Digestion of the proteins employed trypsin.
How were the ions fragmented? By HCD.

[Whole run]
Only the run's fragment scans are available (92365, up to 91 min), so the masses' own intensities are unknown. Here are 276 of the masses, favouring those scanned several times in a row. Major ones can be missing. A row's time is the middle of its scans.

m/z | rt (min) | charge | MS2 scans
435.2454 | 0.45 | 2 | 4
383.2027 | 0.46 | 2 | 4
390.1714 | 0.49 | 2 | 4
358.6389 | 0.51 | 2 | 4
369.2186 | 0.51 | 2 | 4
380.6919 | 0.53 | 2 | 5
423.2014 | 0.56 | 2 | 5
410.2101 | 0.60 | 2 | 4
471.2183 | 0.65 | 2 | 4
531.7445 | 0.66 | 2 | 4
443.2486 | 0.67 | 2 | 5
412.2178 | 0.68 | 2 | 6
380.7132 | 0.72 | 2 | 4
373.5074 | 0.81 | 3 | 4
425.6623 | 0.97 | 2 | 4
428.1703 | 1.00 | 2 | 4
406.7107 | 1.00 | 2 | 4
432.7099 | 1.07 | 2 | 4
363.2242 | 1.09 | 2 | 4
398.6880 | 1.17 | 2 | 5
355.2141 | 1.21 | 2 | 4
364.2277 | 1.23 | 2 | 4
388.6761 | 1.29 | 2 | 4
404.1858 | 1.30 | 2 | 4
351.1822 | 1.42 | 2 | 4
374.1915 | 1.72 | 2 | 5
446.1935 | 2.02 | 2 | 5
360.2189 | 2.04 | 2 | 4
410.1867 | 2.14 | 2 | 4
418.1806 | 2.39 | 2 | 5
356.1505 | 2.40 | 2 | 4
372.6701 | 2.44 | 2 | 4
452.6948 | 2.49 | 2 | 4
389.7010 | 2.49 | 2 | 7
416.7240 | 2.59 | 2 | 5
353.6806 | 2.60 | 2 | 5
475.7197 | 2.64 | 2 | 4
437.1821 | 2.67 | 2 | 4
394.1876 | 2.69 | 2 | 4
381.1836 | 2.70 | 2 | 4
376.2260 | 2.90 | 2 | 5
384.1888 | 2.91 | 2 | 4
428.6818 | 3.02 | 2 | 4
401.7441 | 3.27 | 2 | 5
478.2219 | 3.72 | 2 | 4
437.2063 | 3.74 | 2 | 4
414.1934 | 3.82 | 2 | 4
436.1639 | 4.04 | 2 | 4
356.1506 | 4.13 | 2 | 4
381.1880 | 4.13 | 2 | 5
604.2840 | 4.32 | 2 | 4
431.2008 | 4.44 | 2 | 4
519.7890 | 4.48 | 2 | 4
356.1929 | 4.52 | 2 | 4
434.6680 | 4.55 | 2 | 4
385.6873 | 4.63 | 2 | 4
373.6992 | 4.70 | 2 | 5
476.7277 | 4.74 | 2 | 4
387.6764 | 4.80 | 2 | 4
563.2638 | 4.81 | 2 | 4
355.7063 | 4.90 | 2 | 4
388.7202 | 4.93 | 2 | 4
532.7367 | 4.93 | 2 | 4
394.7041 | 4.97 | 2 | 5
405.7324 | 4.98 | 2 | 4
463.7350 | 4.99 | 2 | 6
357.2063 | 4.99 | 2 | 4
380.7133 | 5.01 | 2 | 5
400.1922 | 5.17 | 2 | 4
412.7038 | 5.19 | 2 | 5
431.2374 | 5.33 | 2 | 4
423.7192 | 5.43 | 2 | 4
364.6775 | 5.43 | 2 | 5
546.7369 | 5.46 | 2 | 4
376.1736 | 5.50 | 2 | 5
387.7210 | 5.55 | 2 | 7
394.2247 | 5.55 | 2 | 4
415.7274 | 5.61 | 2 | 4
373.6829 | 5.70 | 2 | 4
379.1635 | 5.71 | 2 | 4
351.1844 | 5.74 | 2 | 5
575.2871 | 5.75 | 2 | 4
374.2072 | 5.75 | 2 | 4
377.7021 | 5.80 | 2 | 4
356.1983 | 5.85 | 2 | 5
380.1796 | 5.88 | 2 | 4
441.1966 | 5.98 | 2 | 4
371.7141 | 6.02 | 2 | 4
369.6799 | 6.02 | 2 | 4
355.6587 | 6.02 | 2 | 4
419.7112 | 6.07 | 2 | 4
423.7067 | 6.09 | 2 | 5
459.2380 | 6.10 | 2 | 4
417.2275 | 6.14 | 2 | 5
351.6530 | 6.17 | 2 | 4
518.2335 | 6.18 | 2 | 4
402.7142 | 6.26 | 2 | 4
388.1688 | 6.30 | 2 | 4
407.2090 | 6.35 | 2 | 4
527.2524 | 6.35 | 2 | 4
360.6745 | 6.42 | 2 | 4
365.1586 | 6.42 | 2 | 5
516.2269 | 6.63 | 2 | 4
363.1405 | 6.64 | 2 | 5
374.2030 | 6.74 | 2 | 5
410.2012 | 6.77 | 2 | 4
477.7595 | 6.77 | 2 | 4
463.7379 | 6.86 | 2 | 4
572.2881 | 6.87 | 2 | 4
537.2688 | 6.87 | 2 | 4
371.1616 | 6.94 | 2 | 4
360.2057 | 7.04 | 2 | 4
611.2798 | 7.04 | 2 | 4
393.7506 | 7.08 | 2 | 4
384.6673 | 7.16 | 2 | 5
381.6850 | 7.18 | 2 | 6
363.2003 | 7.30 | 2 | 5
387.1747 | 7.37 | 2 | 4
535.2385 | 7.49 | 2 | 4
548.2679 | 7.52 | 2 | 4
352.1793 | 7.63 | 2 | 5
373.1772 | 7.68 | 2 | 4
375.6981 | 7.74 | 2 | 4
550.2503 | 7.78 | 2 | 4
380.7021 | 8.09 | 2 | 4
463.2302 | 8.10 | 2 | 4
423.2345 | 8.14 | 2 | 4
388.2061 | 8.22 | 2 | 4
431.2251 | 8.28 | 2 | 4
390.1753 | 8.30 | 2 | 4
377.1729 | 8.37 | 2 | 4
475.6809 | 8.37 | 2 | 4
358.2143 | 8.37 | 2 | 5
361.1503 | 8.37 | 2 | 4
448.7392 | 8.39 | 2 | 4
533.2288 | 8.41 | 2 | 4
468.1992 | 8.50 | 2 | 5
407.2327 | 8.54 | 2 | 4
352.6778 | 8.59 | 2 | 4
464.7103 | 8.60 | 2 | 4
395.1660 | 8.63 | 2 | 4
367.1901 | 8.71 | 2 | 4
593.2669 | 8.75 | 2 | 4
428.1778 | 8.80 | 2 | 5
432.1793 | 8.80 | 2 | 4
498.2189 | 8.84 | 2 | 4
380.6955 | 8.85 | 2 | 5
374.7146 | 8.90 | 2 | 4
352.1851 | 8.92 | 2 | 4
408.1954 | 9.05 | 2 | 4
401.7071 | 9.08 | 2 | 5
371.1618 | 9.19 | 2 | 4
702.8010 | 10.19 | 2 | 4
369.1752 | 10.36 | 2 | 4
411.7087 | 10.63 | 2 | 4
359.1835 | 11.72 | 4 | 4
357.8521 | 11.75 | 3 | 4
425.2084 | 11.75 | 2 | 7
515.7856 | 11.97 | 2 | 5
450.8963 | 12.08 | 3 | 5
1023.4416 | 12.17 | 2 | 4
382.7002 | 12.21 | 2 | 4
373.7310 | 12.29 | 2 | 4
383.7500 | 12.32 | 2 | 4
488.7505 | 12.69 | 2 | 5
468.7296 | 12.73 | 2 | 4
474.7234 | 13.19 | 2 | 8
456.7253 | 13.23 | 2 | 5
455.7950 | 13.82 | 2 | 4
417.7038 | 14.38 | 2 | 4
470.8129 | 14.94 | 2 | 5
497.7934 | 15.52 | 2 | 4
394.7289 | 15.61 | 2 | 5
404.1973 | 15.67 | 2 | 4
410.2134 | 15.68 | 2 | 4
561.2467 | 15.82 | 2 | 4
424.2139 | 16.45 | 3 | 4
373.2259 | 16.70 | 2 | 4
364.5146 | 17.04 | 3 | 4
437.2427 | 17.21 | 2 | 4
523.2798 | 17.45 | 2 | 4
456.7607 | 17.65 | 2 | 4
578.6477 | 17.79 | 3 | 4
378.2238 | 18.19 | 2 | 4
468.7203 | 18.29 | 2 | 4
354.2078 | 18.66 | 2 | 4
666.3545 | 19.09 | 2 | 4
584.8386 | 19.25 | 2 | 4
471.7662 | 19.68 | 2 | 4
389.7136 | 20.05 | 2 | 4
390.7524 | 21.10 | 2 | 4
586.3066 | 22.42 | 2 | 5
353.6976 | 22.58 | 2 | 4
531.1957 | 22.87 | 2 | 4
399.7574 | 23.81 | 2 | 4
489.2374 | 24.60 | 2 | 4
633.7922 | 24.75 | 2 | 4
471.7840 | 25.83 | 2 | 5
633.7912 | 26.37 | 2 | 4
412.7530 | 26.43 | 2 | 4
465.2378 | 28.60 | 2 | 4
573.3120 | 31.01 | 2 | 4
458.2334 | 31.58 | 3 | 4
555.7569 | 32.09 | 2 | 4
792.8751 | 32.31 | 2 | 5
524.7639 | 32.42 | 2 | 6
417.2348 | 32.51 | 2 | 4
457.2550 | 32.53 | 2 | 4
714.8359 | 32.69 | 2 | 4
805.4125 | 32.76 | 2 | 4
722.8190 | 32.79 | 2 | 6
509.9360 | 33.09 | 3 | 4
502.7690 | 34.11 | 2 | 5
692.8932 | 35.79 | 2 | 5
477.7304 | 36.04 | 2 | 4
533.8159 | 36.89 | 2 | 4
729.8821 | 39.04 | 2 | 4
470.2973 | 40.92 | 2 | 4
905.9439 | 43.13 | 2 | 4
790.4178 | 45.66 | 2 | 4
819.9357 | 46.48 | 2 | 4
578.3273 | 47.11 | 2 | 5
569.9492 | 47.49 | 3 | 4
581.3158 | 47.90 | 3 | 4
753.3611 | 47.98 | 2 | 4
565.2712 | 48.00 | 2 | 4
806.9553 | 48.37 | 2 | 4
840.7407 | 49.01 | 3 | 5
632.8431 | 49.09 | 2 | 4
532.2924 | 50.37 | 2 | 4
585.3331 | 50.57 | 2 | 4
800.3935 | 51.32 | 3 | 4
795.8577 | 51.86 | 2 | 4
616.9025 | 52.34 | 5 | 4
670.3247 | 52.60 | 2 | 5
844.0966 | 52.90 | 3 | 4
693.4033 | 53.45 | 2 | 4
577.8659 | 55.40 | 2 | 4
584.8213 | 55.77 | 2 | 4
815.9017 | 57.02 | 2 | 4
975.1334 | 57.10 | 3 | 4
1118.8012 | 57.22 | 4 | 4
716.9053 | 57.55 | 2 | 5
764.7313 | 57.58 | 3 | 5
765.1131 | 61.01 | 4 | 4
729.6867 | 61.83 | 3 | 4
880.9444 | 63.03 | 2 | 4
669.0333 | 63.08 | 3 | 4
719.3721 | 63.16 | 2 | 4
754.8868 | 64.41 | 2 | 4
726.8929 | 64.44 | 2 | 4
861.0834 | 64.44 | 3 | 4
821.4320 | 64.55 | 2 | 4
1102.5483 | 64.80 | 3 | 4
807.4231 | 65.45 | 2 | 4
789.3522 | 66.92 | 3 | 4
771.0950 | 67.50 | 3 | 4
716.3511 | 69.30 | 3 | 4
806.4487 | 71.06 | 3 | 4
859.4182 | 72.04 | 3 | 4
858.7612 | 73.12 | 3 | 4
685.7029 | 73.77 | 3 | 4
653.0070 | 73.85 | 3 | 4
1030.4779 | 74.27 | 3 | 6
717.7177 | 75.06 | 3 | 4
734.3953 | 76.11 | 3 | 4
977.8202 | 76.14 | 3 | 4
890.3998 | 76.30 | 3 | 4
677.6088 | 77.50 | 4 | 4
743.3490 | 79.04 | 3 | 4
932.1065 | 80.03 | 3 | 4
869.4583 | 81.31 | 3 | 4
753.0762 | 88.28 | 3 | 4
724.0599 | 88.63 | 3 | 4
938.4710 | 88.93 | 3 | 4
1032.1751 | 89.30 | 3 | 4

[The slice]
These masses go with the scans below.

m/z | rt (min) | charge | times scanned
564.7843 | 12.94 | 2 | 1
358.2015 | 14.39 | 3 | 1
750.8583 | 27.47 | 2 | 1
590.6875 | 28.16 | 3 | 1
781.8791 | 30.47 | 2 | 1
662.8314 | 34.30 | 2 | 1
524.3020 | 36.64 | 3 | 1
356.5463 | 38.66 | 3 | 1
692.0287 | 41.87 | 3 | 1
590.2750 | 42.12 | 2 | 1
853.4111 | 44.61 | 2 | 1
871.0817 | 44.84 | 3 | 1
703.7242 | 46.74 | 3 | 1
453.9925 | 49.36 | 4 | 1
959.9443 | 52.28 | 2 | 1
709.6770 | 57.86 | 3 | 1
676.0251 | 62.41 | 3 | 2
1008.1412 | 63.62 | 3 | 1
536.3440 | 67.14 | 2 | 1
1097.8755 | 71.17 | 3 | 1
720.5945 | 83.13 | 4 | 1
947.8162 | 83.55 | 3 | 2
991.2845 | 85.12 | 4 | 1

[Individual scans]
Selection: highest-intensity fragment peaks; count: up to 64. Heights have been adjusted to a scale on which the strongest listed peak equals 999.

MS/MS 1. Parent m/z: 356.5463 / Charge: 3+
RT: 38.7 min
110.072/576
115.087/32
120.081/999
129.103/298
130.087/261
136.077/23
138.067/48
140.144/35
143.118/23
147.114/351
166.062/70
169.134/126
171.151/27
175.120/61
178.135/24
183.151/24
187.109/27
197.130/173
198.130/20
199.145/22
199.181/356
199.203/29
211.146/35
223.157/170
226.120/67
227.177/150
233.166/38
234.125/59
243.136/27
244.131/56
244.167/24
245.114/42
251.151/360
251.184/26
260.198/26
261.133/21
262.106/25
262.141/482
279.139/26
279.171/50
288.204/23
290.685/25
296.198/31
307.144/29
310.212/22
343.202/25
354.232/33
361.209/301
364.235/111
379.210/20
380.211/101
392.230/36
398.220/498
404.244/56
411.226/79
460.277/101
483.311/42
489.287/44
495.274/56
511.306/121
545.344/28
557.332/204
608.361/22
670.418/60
Proposed peptides: {"FLHLPVVDK": "99%"}
Ions assigned: immonium H (110.072); immonium F (120.081); y1-18 (129.103); y1-17 (130.087); y1 (147.114); int PV-28 (169.134); int VV-28 (171.151); int LP-28 (183.151); int PV (197.130); int VV (199.145); int LP (211.146); int LH-28 (223.157); a2 (233.166); y2-18 (244.131); y2-17 (245.114); int LH (251.151); y2 (262.141); y5(2+) (279.171); int PVV (296.198); int LPV (310.212); y3-18 (343.202); y3 (361.209); int LHL (364.235); b3-18 (380.211); b3 (398.220); y7(2+) (404.244); int PVVD (411.226); y4 (460.277); a4 (483.311); b4 (511.306); y5 (557.332); b5 (608.361); y6 (670.418)

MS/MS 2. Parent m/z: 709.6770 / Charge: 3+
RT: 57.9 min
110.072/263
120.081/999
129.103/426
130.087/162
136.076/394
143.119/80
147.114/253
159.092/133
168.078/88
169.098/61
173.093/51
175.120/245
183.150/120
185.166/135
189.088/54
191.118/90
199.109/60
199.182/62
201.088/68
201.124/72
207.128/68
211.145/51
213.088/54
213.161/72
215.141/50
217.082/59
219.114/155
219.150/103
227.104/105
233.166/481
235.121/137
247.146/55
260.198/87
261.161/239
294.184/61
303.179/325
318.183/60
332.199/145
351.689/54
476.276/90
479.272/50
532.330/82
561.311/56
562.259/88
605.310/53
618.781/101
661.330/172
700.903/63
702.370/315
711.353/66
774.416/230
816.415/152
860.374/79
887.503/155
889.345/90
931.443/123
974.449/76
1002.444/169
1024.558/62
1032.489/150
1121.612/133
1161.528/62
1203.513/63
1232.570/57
Proposed peptides: {"FIAFVSTEAETDNPESELK": "99%"}
Ions assigned: immonium F (120.081); y1-18 (129.103); y1-17 (130.087); y1 (147.114); a2 (233.166); y2 (260.198); b2 (261.161); int AFV (318.183); b3 (332.199); y6(2+) (351.689); y4 (476.276); b4 (479.272); y6 (702.370); y7 (816.415); y8 (931.443); y9 (1032.489); y10 (1161.528); y11 (1232.570)

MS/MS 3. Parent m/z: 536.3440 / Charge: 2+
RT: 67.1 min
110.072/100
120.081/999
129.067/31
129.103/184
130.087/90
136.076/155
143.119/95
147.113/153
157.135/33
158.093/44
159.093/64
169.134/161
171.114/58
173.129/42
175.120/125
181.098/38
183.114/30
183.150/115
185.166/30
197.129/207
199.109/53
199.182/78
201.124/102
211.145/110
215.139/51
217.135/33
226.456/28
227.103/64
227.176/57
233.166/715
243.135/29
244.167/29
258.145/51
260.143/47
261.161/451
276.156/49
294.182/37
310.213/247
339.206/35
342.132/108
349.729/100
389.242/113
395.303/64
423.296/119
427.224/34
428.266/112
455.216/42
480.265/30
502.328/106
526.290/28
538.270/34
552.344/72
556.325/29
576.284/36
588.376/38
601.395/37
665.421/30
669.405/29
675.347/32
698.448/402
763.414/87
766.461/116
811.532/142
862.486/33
Proposed peptides: {"FLLPVLLEK": "50%", "FLLPVIIEK": "50%"}
Ions assigned (best match): immonium F (120.081); y1-18 (129.103); y1-17 (130.087); y1 (147.113); int PV-28 (169.134); int LP-28 (183.150); int PV (197.129); int LL-28 (199.182); int LP (211.145); int LE-28 (215.139); int LL (227.176); a2 (233.166); int LE (243.135); y2-18 (258.145); b2 (261.161); y2 (276.156); int LPV (310.213); y6(2+) (349.729); y3 (389.242); int LLPV (423.296); y4 (502.328); int PVLLE (552.344); y5 (601.395); y6 (698.448); y7 (811.532)

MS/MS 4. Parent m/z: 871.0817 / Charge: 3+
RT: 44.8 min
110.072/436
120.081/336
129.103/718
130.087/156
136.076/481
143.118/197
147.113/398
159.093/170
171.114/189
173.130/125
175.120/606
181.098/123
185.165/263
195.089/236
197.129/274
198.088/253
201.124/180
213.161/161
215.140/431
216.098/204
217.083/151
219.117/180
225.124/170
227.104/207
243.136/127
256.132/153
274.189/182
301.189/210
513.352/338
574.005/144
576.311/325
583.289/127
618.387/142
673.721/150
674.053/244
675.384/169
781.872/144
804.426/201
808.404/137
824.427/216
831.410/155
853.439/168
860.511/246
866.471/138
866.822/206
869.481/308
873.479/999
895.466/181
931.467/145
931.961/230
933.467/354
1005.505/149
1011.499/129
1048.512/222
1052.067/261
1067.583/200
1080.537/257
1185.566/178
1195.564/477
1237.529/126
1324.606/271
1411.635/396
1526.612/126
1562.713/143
Proposed peptides: {"ELDSASFSLVAEEDSGDLRKEEGK": "90%"}
Ions assigned: immonium F (120.081); y1-18 (129.103); y1-17 (130.087); y1 (147.113); a2 (215.140); b2-18 (225.124); b2 (243.136); y14(2+) (781.872); y15(2+) (831.410); y17(2+) (931.467); y17(2+) iso1 (931.961); y19(2+) (1048.512); b22-18(2+) (1195.564); y14 (1562.713)
Likely also present: GTGLSEDFEEVSVQSR [z=2] - y1 (175.120); b3 (216.098); y5 (576.311); y6 (675.384); y7 (804.426); y8 (933.467); y9 (1080.537); y11 (1324.606); y12 (1411.635)

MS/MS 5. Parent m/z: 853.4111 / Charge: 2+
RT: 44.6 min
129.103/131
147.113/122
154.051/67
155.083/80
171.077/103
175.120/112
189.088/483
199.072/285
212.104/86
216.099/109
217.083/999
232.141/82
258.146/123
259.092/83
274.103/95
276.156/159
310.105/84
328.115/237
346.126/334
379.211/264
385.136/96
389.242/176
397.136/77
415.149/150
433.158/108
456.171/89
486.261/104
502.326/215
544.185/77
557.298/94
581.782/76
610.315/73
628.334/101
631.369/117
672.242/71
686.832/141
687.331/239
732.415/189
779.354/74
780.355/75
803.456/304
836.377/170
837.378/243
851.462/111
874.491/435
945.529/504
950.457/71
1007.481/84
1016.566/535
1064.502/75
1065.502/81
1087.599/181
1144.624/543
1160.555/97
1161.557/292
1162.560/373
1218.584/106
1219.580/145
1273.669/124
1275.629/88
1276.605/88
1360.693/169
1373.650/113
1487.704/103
Proposed peptides: {"SEESEGAAAAATELIEK": "99%"}
Ions assigned: y1-18 (129.103); y1 (147.113); a2 (189.088); b2-18 (199.072); b2 (217.083); y2-18 (258.146); int EE (259.092); int SEG (274.103); y2 (276.156); b3-18 (328.115); b3 (346.126); y3 (389.242); b4-18 (415.149); b4 (433.158); y4 (502.326); b5-18 (544.185); y13-18(2+) (628.334); y5 (631.369); y6 (732.415); y7 (803.456); y8 (874.491); y9 (945.529); y10 (1016.566); y11 (1087.599); y12 (1144.624); y13 (1273.669); y14 (1360.693)

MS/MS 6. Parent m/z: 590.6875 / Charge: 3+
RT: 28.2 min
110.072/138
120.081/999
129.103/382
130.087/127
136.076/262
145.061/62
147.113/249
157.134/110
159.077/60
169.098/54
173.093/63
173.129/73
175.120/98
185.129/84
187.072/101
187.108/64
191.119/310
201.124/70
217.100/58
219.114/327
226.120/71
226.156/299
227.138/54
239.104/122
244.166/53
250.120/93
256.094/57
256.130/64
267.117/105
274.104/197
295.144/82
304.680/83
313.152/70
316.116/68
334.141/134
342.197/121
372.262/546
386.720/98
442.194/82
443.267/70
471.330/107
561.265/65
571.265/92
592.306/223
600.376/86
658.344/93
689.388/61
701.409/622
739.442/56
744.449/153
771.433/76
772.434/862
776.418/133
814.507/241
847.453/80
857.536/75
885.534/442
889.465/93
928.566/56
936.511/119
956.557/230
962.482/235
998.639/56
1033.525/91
Proposed peptides: {"RIVSSTGALALTEVPKK": "98%"}
Ions assigned: y1-18 (129.103); y1-17 (130.087); y1 (147.113); b7-18(2+) (342.197); y3 (372.262); b8(2+) (386.720); b9(2+) (443.267); y4 (471.330); y5 (600.376); b8 (772.434); y7 (814.507); prec(2+) (885.534); a10 (928.566); b10 (956.557)
Likely also present: FADASVQSDIK [z=2] - b2 (219.114); b3 (334.141); y6 (689.388); y7 (776.418); y8 (847.453); y9 (962.482); y10 (1033.525)

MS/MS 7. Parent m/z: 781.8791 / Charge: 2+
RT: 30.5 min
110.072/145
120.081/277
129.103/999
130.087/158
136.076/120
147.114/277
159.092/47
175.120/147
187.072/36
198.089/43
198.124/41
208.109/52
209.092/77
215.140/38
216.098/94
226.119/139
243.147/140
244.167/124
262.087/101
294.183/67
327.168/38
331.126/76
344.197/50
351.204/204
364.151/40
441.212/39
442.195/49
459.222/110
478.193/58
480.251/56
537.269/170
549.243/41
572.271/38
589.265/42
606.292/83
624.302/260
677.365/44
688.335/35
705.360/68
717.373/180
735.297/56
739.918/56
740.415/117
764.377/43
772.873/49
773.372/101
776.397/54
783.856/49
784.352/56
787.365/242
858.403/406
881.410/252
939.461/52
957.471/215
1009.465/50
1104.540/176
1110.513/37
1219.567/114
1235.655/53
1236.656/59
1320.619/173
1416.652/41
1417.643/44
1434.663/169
Proposed peptides: {"KNTDFVAYSGEGFK": "99%"}
Ions assigned: immonium F (120.081); y1-18 (129.103); y1-17 (130.087); immonium Y (136.076); y1 (147.114); int GE (187.072); int NT-18 (198.089); int NT (216.098); b2-17 (226.119); b2 (243.147); y2 (294.183); b3-17 (327.168); int NTD (331.126); b3 (344.197); y3 (351.204); int TDF (364.151); b4-18 (441.212); b4-17 (442.195); b4 (459.222); int NTDF (478.193); y4 (480.251); y5 (537.269); b5-17 (589.265); b5 (606.292); y6 (624.302); a6 (677.365); b6-17 (688.335); b6 (705.360); prec-18(2+) (772.873); prec-17(2+) (773.372); b7 (776.397); y7 (787.365); y8 (858.403); b8 (939.461); y9 (957.471); b9-17 (1009.465); y10 (1104.540); y11 (1219.567); y12 (1320.619); b13 (1416.652); y13-17 (1417.643); y13 (1434.663)
Likely also present: M[Oxidation]NTSTGAPPDYFDK [z=2] - b2 (262.087); y4 (572.271); y6 (784.352); y7 (881.410); y10 (1110.513)

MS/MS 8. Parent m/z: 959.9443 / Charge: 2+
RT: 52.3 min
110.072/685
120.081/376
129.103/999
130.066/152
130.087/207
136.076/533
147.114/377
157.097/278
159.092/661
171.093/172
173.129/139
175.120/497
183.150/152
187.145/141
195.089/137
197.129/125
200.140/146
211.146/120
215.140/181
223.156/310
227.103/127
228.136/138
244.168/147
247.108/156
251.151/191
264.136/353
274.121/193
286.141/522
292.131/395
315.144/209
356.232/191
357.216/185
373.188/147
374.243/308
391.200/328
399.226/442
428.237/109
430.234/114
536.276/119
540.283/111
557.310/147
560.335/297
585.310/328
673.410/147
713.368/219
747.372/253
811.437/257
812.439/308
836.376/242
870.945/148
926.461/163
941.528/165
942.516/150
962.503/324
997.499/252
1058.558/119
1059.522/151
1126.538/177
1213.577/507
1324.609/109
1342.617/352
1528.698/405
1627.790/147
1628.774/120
Proposed peptides: {"QYVWESEADSSSYVIR": "99%"}
Ions assigned: immonium Y (136.076); immonium W (159.092); y1 (175.120); a2 (264.136); b2-18 (274.121); b2 (292.131); b3-18 (373.188); b3 (391.200); y7 (811.437); y8 (926.461); y9 (997.499); y10 (1126.538); y11 (1213.577); y12-18 (1324.609); y12 (1342.617); y13 (1528.698)

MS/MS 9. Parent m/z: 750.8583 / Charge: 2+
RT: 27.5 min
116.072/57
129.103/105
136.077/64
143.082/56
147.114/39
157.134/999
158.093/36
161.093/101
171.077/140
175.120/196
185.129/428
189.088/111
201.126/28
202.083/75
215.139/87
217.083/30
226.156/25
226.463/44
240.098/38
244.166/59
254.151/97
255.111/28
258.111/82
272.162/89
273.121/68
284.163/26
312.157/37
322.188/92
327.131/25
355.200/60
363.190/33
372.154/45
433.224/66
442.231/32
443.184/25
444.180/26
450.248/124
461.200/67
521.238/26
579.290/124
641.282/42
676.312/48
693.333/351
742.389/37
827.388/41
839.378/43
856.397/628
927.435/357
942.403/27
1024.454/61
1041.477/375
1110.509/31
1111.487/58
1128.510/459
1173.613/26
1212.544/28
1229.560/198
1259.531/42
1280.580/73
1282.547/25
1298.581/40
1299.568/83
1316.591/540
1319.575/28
Proposed peptides: {"AISTSNAYNEQFR": "99%"}
Ions assigned: immonium Y (136.077); a2 (157.134); y1-17 (158.093); int ST-28 (161.093); int ST-18 (171.077); y1 (175.120); b2 (185.129); int ST (189.088); int IS (201.126); int SN (202.083); int EQ-18 (240.098); a3 (244.166); b3-18 (254.151); int SNA-18 (255.111); int EQ (258.111); b3 (272.162); int SNA (273.121); y2 (322.188); b4-18 (355.200); int NEQ (372.154); y3-17 (433.224); b5-18 (442.231); y3 (450.248); y8(2+) (521.238); y4 (579.290); y5-17 (676.312); y5 (693.333); y6-17 (839.378); y6 (856.397); y7 (927.435); y8-17 (1024.454); y8 (1041.477); y9-18 (1110.509); y9-17 (1111.487); y9 (1128.510); y10 (1229.560); y11-18 (1298.581); y11-17 (1299.568); y11 (1316.591)
Likely also present: ELSETDSVYDSEK [z=2] - y1 (147.114); y3 (363.190); y5 (641.282); y8 (942.403); y11 (1259.531)

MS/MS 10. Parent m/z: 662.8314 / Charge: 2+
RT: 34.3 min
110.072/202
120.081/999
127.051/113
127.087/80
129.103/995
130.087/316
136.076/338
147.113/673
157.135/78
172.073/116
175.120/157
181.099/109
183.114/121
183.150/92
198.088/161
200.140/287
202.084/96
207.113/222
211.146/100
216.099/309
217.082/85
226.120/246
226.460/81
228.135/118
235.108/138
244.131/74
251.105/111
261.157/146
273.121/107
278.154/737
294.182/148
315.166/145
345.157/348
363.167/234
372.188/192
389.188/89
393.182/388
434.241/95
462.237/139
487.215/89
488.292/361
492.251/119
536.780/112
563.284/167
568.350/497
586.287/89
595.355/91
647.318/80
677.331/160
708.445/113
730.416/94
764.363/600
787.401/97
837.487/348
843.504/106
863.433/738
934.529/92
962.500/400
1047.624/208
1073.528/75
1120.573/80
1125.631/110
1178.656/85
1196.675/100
Proposed peptides: {"FSQVVSNAVDMK": "99%"}
Ions assigned: immonium F (120.081); y1-18 (129.103); y1-17 (130.087); y1 (147.113); int SQ-18 (198.088); int SN (202.084); a2 (207.113); int SQ (216.099); int QV (228.135); b2 (235.108); int SNA (273.121); y2 (278.154); int SQV (315.166); b3-18 (345.157); b3 (363.167); int VSNA (372.188); y3 (393.182); a4 (434.241); b4 (462.237); y4 (492.251); y10-18(2+) (536.780); y5 (563.284); y6 (677.331); y7 (764.363); y8 (863.433); y9 (962.500); y10-17 (1073.528)
Likely also present: KAGPQLLEPIMK [z=2] - b2 (200.140); y4 (488.292); b6 (595.355); b7 (708.445); y6 (730.416); b8 (837.487); y7 (843.504); b10 (1047.624); y10 (1125.631); b11 (1178.656); y11 (1196.675)

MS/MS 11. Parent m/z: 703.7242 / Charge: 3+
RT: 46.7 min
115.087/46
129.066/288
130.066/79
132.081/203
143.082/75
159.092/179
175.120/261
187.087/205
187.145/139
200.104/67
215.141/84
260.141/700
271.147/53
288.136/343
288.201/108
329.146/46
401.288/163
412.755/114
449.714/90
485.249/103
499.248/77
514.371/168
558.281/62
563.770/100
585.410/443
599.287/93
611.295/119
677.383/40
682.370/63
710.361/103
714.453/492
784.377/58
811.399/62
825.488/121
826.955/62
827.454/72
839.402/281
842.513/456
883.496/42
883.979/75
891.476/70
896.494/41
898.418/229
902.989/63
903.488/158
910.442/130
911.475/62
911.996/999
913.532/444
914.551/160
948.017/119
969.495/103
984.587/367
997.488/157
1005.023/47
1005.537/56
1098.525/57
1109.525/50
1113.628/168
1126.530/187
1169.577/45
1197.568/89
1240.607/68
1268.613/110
Proposed peptides: {"TWGGRPENVKAAQEALLLR": "99%"}
Ions assigned: int AA-28 (115.087); int AA (143.082); immonium W (159.092); y1 (175.120); int AQ (200.104); a2 (260.141); b2 (288.136); y2 (288.201); int AQE (329.146); y3 (401.288); y7-18(2+) (412.755); b8(2+) (449.714); b9(2+) (499.248); y4 (514.371); b5 (558.281); y5 (585.410); y6 (714.453); b7 (784.377); y7-17 (825.488); y7 (842.513); b8 (898.418); a9 (969.495); y9 (984.587); b9 (997.488)

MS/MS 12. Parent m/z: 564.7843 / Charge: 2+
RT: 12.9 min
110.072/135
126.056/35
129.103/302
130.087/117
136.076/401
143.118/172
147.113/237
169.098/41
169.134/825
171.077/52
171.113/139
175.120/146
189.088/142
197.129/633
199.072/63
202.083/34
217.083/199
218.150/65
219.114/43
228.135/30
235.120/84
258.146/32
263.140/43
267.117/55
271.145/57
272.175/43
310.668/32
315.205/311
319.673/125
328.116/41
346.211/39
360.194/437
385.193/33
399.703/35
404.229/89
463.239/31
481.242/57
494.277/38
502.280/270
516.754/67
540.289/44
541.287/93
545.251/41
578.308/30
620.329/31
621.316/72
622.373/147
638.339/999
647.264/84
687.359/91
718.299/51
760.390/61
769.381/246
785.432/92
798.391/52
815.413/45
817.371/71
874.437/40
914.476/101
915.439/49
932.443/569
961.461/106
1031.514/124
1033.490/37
Proposed peptides: {"PVYMPHTAGR": "99%"}
Ions assigned: immonium H (110.072); immonium Y (136.076); a2 (169.134); y1 (175.120); b2 (197.129); int PH (235.120); int VY (263.140); y5(2+) (271.145); y6-18(2+) (310.668); y6(2+) (319.673); b3 (360.194); y7(2+) (385.193); y4 (404.229); y5 (541.287); y6-18 (620.329); y6-17 (621.316); y6 (638.339); y7 (769.381); y8 (932.443); y9 (1031.514)

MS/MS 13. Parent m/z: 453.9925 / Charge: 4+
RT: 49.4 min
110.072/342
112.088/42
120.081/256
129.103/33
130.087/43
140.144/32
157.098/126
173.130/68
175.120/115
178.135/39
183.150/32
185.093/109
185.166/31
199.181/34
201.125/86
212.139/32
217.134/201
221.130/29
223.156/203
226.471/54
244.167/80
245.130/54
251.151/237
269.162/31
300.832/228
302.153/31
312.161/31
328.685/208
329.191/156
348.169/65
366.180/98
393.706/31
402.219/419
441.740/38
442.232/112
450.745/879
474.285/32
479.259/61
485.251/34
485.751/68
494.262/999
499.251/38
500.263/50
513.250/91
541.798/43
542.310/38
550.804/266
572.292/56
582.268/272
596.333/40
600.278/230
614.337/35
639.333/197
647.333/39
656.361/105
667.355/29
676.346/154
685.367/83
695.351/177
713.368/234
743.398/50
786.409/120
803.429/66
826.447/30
Proposed peptides: {"HIDFSLISPFGGGRPGR": "99%"}
Ions assigned: immonium H (110.072); immonium R-17 (112.088); immonium F (120.081); int SP-28 (157.098); int SL-28 (173.130); y1 (175.120); int SP (185.093); int SL (201.125); int PF-28 (217.134); a2 (223.156); int PF (245.130); b2 (251.151); y9(3+) (300.832); int PFG (302.153); y7(2+) (328.685); y3 (329.191); b3-18 (348.169); b3 (366.180); y8-17(2+) (393.706); y8(2+) (402.219); y9-17(2+) (442.232); y9(2+) (450.745); y10-18(2+) (485.251); y10-17(2+) (485.751); y10(2+) (494.262); b4 (513.250); y11-18(2+) (541.798); y11(2+) (550.804); int PFGGGR (572.292); b5-18 (582.268); b5 (600.278); y7-17 (639.333); y7 (656.361); a6 (685.367); b6-18 (695.351); b6 (713.368); y8-17 (786.409); y8 (803.429); b7 (826.447)

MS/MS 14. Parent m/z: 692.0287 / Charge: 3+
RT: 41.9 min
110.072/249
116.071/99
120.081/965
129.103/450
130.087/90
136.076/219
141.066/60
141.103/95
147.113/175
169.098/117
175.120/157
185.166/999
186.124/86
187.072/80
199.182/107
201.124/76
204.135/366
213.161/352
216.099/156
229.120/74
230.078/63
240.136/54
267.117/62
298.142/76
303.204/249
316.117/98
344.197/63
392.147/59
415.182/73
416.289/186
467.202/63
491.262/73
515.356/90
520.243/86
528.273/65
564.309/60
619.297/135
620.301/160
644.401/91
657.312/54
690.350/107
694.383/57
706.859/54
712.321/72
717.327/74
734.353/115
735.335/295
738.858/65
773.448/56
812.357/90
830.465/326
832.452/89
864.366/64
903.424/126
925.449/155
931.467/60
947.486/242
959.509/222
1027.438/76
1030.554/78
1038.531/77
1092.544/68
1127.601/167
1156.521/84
Proposed peptides: no peptide assigned

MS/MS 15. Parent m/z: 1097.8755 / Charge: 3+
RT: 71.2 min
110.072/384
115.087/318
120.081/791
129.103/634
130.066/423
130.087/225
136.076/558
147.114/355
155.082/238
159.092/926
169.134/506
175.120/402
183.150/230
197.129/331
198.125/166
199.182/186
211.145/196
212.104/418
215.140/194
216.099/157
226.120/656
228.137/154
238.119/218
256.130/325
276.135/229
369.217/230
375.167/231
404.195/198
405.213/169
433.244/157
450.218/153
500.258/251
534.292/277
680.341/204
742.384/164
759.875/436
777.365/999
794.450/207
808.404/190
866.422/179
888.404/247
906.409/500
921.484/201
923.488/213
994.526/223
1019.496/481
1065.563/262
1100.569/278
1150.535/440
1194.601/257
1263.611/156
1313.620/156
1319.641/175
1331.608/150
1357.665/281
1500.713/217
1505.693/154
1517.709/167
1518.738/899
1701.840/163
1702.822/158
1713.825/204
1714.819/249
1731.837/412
Proposed peptides: {"FQQYLQINTAQPQPNYYEAAEFITSQAK": "99%"}
Ions assigned: immonium F (120.081); y1-18 (129.103); y1-17 (130.087); immonium Y (136.076); y1 (147.114); b2 (276.135); int PNY (375.167); b3 (404.195); int QYL (405.213); y4 (433.244); y5 (534.292); b5 (680.341); y7 (794.450); b6 (808.404); y15(2+) (866.422); b7 (921.484); y8 (923.488); y9 (994.526); y10 (1065.563); y11 (1194.601); y12 (1357.665); y15-18 (1713.825); y15-17 (1714.819); y15 (1731.837)

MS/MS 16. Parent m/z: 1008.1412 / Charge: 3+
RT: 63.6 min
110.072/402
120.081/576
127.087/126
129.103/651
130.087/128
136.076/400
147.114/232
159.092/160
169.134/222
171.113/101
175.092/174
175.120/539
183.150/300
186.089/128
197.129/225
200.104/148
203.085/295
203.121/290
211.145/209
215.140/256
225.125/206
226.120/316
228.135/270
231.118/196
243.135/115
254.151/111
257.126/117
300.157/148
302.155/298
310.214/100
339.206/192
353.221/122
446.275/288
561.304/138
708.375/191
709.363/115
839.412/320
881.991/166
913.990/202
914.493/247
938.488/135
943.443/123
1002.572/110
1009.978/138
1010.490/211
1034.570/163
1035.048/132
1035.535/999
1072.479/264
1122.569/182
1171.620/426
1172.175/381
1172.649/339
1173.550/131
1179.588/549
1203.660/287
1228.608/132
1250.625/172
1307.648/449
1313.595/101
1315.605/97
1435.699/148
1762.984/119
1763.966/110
Proposed peptides: {"MVALFDHEEVGSNSAQGAGSPVMFDALSR": "99%"}
Ions assigned: immonium H (110.072); immonium F (120.081); int PV-28 (169.134); int VA (171.113); y1 (175.120); int QG (186.089); int PV (197.129); int AQ (200.104); a2 (203.121); b2 (231.118); int AQG (257.126); int DAL (300.157); b3 (302.155); y4 (446.275); y5 (561.304); y6 (708.375); y7 (839.412); y8 (938.488); b8 (943.443); y9 (1035.535); b9 (1072.479); y10 (1122.569); y23(2+) (1173.550); y11 (1179.588); y12 (1250.625); y13 (1307.648); b12 (1315.605); y14 (1435.699)

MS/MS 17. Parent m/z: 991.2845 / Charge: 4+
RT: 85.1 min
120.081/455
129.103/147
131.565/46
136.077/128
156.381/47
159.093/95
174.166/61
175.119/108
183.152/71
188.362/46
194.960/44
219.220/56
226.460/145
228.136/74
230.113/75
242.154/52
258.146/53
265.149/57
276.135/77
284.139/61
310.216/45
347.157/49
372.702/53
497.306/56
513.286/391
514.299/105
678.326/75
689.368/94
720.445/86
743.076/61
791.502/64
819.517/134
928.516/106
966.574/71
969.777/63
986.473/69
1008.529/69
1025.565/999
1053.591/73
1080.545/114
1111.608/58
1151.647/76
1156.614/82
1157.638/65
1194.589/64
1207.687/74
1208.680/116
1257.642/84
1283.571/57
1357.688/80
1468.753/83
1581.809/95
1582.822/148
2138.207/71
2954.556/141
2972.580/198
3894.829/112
Proposed peptides: {"GFKDQIYDIFQLLPPKIQVGVFSATMPPEALEITR": "90%"}
Ions assigned: immonium F (120.081); immonium Y (136.077); y1 (175.119); int QV (228.136); int FQ (276.135); y9(2+) (513.286); b11(2+) (678.326); b6 (689.368); y8 (928.516); y9-17 (1008.529); y9 (1025.565); b9 (1080.545); y10 (1156.614); y11 (1257.642); b12 (1468.753); b13 (1581.809); b13 iso1 (1582.822)

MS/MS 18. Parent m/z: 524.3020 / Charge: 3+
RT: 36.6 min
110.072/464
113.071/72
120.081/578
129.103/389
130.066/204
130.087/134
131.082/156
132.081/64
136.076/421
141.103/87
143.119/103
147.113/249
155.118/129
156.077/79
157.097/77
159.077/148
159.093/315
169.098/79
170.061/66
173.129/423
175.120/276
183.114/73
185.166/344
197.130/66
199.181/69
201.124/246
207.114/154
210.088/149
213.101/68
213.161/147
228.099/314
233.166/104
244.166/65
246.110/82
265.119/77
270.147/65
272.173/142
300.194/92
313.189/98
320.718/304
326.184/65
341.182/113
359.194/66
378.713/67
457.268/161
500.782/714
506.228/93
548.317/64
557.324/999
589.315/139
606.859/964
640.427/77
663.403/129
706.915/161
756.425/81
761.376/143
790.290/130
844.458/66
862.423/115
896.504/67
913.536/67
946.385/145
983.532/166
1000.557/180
Proposed peptides: {"ASSIVISGTDIVRPR": "99%"}
Ions assigned: a2 (131.082); b2 (159.077); int SI-28 (173.129); y1 (175.120); int SI-18 (183.114); int IV-28 (185.166); int SI (201.124); int IV (213.161); b3-18 (228.099); b3 (246.110); y2 (272.173); int SIV (300.194); y5(2+) (320.718); b4-18 (341.182); b4 (359.194); y8(2+) (457.268); y9(2+) (500.782); y10-18(2+) (548.317); y10(2+) (557.324); y11(2+) (606.859); y5 (640.427); y12(2+) (663.403); y13(2+) (706.915); y8-17 (896.504); y9-17 (983.532); y9 (1000.557)

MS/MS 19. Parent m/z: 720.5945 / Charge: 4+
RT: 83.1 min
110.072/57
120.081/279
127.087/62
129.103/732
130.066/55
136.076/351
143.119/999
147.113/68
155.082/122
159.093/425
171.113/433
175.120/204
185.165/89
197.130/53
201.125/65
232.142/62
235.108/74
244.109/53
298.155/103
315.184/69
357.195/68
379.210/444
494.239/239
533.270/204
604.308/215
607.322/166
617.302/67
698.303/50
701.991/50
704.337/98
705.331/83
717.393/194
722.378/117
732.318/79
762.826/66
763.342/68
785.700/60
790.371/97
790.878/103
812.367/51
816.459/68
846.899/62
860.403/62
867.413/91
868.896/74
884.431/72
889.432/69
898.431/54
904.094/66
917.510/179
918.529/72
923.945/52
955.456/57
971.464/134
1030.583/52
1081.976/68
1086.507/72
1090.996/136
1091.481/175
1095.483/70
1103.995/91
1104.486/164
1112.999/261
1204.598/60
Proposed peptides: {"AVLGWKPEFDLVEGLTDSYNLDFGR and a calcium ion in place of two protons (+37.947 Da), position not fixed by the fragments": "90%"}
Ions assigned: immonium F (120.081); immonium Y (136.076); a2 (143.119); immonium W (159.093); b2 (171.113); y1 (175.120); y2 (232.142); int GW (244.109); int WK (315.184); int LGW (357.195); y3 (379.210); y4 (494.239); y5 (607.322); y6-17 (704.337); y13(2+) (762.826); b14(2+) (790.371); b14(2+) iso1 (790.878); y14(2+) (812.367); y7-17 (867.413); y15(2+) (868.896); y7 (884.431); y8 (971.464); y19-18(2+) (1103.995); y19-17(2+) (1104.486); y19(2+) (1112.999)

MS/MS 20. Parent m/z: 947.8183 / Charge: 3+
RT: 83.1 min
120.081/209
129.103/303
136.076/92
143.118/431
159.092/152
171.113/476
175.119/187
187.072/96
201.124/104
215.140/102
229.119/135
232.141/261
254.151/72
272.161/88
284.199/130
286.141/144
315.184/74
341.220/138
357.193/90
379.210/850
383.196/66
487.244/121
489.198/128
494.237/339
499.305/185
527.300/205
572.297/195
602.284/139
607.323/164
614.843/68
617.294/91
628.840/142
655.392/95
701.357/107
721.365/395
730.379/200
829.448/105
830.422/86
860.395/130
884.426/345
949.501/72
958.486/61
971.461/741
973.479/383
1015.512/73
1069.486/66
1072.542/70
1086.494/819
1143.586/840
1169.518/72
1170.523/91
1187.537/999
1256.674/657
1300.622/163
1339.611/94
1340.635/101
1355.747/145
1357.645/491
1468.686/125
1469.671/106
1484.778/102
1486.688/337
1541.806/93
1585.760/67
Relative to scan 19, this peptide measures about 37.92 Da lighter. The peaks in common include scan 19's b2, y1, y2, y3, y4, y5, y7 and y8.
Proposed peptides: {"AVLGWKPEFDLVEGLTDSYNLDFGR": "90%"}
Ions assigned: immonium F (120.081); immonium Y (136.076); a2 (143.118); immonium W (159.092); b2 (171.113); y1 (175.119); int EG (187.072); int DL-28 (201.124); int LT (215.140); int DL (229.119); y2 (232.141); int GLT-18 (254.151); int GLT (272.161); b3 (284.199); int VEG (286.141); int WK (315.184); b4 (341.220); int LGW (357.193); y3 (379.210); int PEFD (489.198); y4 (494.237); a5 (499.305); b5 (527.300); b10(2+) (572.297); int PEFDL (602.284); y5 (607.323); b11(2+) (628.840); b6 (655.392); int PEFDLV (701.357); y6 (721.365); y7 (884.426); y8 (971.461); y9 (1086.494); b10 (1143.586); y10-18 (1169.518); y10-18 iso1 (1170.523); y10 (1187.537); b11 (1256.674); y11 (1300.622); b12 (1355.747); y12 (1357.645); y13-18 (1468.686); y13-17 (1469.671); b13 (1484.778); y13 (1486.688); b14 (1541.806); y14 (1585.760)

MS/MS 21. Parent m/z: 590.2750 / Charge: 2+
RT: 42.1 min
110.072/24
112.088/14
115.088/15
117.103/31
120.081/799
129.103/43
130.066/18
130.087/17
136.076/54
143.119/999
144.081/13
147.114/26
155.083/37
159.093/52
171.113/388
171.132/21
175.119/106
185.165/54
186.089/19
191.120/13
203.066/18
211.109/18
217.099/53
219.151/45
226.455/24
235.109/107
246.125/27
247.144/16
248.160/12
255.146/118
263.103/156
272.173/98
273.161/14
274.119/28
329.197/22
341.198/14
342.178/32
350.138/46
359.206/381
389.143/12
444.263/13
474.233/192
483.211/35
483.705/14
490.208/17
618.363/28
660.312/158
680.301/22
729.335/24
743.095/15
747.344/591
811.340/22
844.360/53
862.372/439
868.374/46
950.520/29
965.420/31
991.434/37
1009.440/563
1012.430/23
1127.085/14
Proposed peptides: {"AVFDSWDSPR": "99%"}
Ions assigned: immonium R-17 (112.088); immonium F (120.081); a2 (143.119); immonium W (159.093); b2 (171.113); y1 (175.119); int DS (203.066); int VF-28 (219.151); int FD-28 (235.109); int SW-28 (246.125); int VF (247.144); y2-17 (255.146); int FD (263.103); y2 (272.173); int SW (274.119); y3-18 (341.198); y3-17 (342.178); int FDS (350.138); y3 (359.206); y4 (474.233); y5 (660.312); y6-18 (729.335); y6 (747.344); y7-18 (844.360); y7 (862.372); y8-18 (991.434); y8 (1009.440)

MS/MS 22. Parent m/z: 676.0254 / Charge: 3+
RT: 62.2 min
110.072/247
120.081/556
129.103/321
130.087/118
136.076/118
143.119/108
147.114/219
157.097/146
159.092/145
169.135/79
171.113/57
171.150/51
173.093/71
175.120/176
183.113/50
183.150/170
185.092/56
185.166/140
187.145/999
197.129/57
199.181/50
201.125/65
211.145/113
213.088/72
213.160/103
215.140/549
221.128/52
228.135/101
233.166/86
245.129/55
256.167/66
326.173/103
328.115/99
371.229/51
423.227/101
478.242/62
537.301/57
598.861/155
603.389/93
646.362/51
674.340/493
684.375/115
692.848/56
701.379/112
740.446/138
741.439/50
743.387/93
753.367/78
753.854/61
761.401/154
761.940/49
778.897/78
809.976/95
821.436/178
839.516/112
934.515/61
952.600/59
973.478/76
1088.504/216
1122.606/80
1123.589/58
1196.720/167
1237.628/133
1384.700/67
Proposed peptides: {"TLVGVATFDSTIHFYNLK": "99%"}
Ions assigned: immonium H (110.072); immonium F (120.081); y1-18 (129.103); y1-17 (130.087); immonium Y (136.076); int VA-28 (143.119); y1 (147.114); int VG (157.097); int VA (171.113); int AT (173.093); int LV-28 (185.166); a2 (187.145); b2-18 (197.129); int LV (213.160); b2 (215.140); int NL (228.135); int VGV (256.167); b4 (371.229); y4 (537.301); y5 (684.375); y11(2+) (692.848); y13(2+) (778.897); y6 (821.436); y7 (934.515); y9 (1122.606); y10 (1237.628); y11 (1384.700)

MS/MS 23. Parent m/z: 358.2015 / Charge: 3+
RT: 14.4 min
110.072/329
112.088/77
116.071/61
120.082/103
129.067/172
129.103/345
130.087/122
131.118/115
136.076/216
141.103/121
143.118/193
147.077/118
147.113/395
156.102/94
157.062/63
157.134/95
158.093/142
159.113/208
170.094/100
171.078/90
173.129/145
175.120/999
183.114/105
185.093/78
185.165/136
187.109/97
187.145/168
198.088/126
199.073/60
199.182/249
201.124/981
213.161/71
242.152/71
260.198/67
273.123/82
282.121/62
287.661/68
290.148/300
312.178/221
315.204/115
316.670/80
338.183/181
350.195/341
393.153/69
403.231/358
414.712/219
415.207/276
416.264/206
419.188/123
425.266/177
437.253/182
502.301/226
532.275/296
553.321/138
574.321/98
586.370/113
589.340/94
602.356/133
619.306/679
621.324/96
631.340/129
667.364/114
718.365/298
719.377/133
Proposed peptides: {"LLQSGHVYR": "99%"}
Ions assigned: immonium H (110.072); immonium R-17 (112.088); immonium Y (136.076); y1-17 (158.093); y1 (175.120); a2 (199.182); int QSG (273.123); int SGH (282.121); y4(2+) (287.661); y2 (338.183); y7-18(2+) (414.712); y7-17(2+) (415.207); y3 (437.253); y4 (574.321); y5 (631.340); y6 (718.365)

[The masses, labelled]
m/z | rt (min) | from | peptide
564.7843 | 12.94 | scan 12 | PVYMPHTAGR
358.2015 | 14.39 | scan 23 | LLQSGHVYR
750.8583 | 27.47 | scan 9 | AISTSNAYNEQFR
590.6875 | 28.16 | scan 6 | RIVSSTGALALTEVPKK
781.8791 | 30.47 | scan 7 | KNTDFVAYSGEGFK
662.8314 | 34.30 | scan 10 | FSQVVSNAVDMK
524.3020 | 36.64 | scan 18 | ASSIVISGTDIVRPR
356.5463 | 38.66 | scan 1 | FLHLPVVDK
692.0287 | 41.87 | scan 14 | not assigned
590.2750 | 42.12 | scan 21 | AVFDSWDSPR
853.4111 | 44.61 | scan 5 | SEESEGAAAAATELIEK
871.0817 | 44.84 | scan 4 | ELDSASFSLVAEEDSGDLRKEEGK
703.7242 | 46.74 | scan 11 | TWGGRPENVKAAQEALLLR
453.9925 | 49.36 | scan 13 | HIDFSLISPFGGGRPGR
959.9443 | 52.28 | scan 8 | QYVWESEADSSSYVIR
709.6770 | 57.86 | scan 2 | FIAFVSTEAETDNPESELK
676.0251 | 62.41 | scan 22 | TLVGVATFDSTIHFYNLK
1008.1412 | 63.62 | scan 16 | MVALFDHEEVGSNSAQGAGSPVMFDALSR
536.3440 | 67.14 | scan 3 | FLLPVLLEK (I or L uncertain)
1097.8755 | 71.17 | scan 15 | FQQYLQINTAQPQPNYYEAAEFITSQAK
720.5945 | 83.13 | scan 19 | AVLGWKPEFDLVEGLTDSYNLDFGR with a calcium ion in place of two protons (+37.947 Da); the site is not settled
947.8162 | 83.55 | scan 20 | AVLGWKPEFDLVEGLTDSYNLDFGR
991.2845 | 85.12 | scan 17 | GFKDQIYDIFQLLPPKIQVGVFSATMPPEALEITR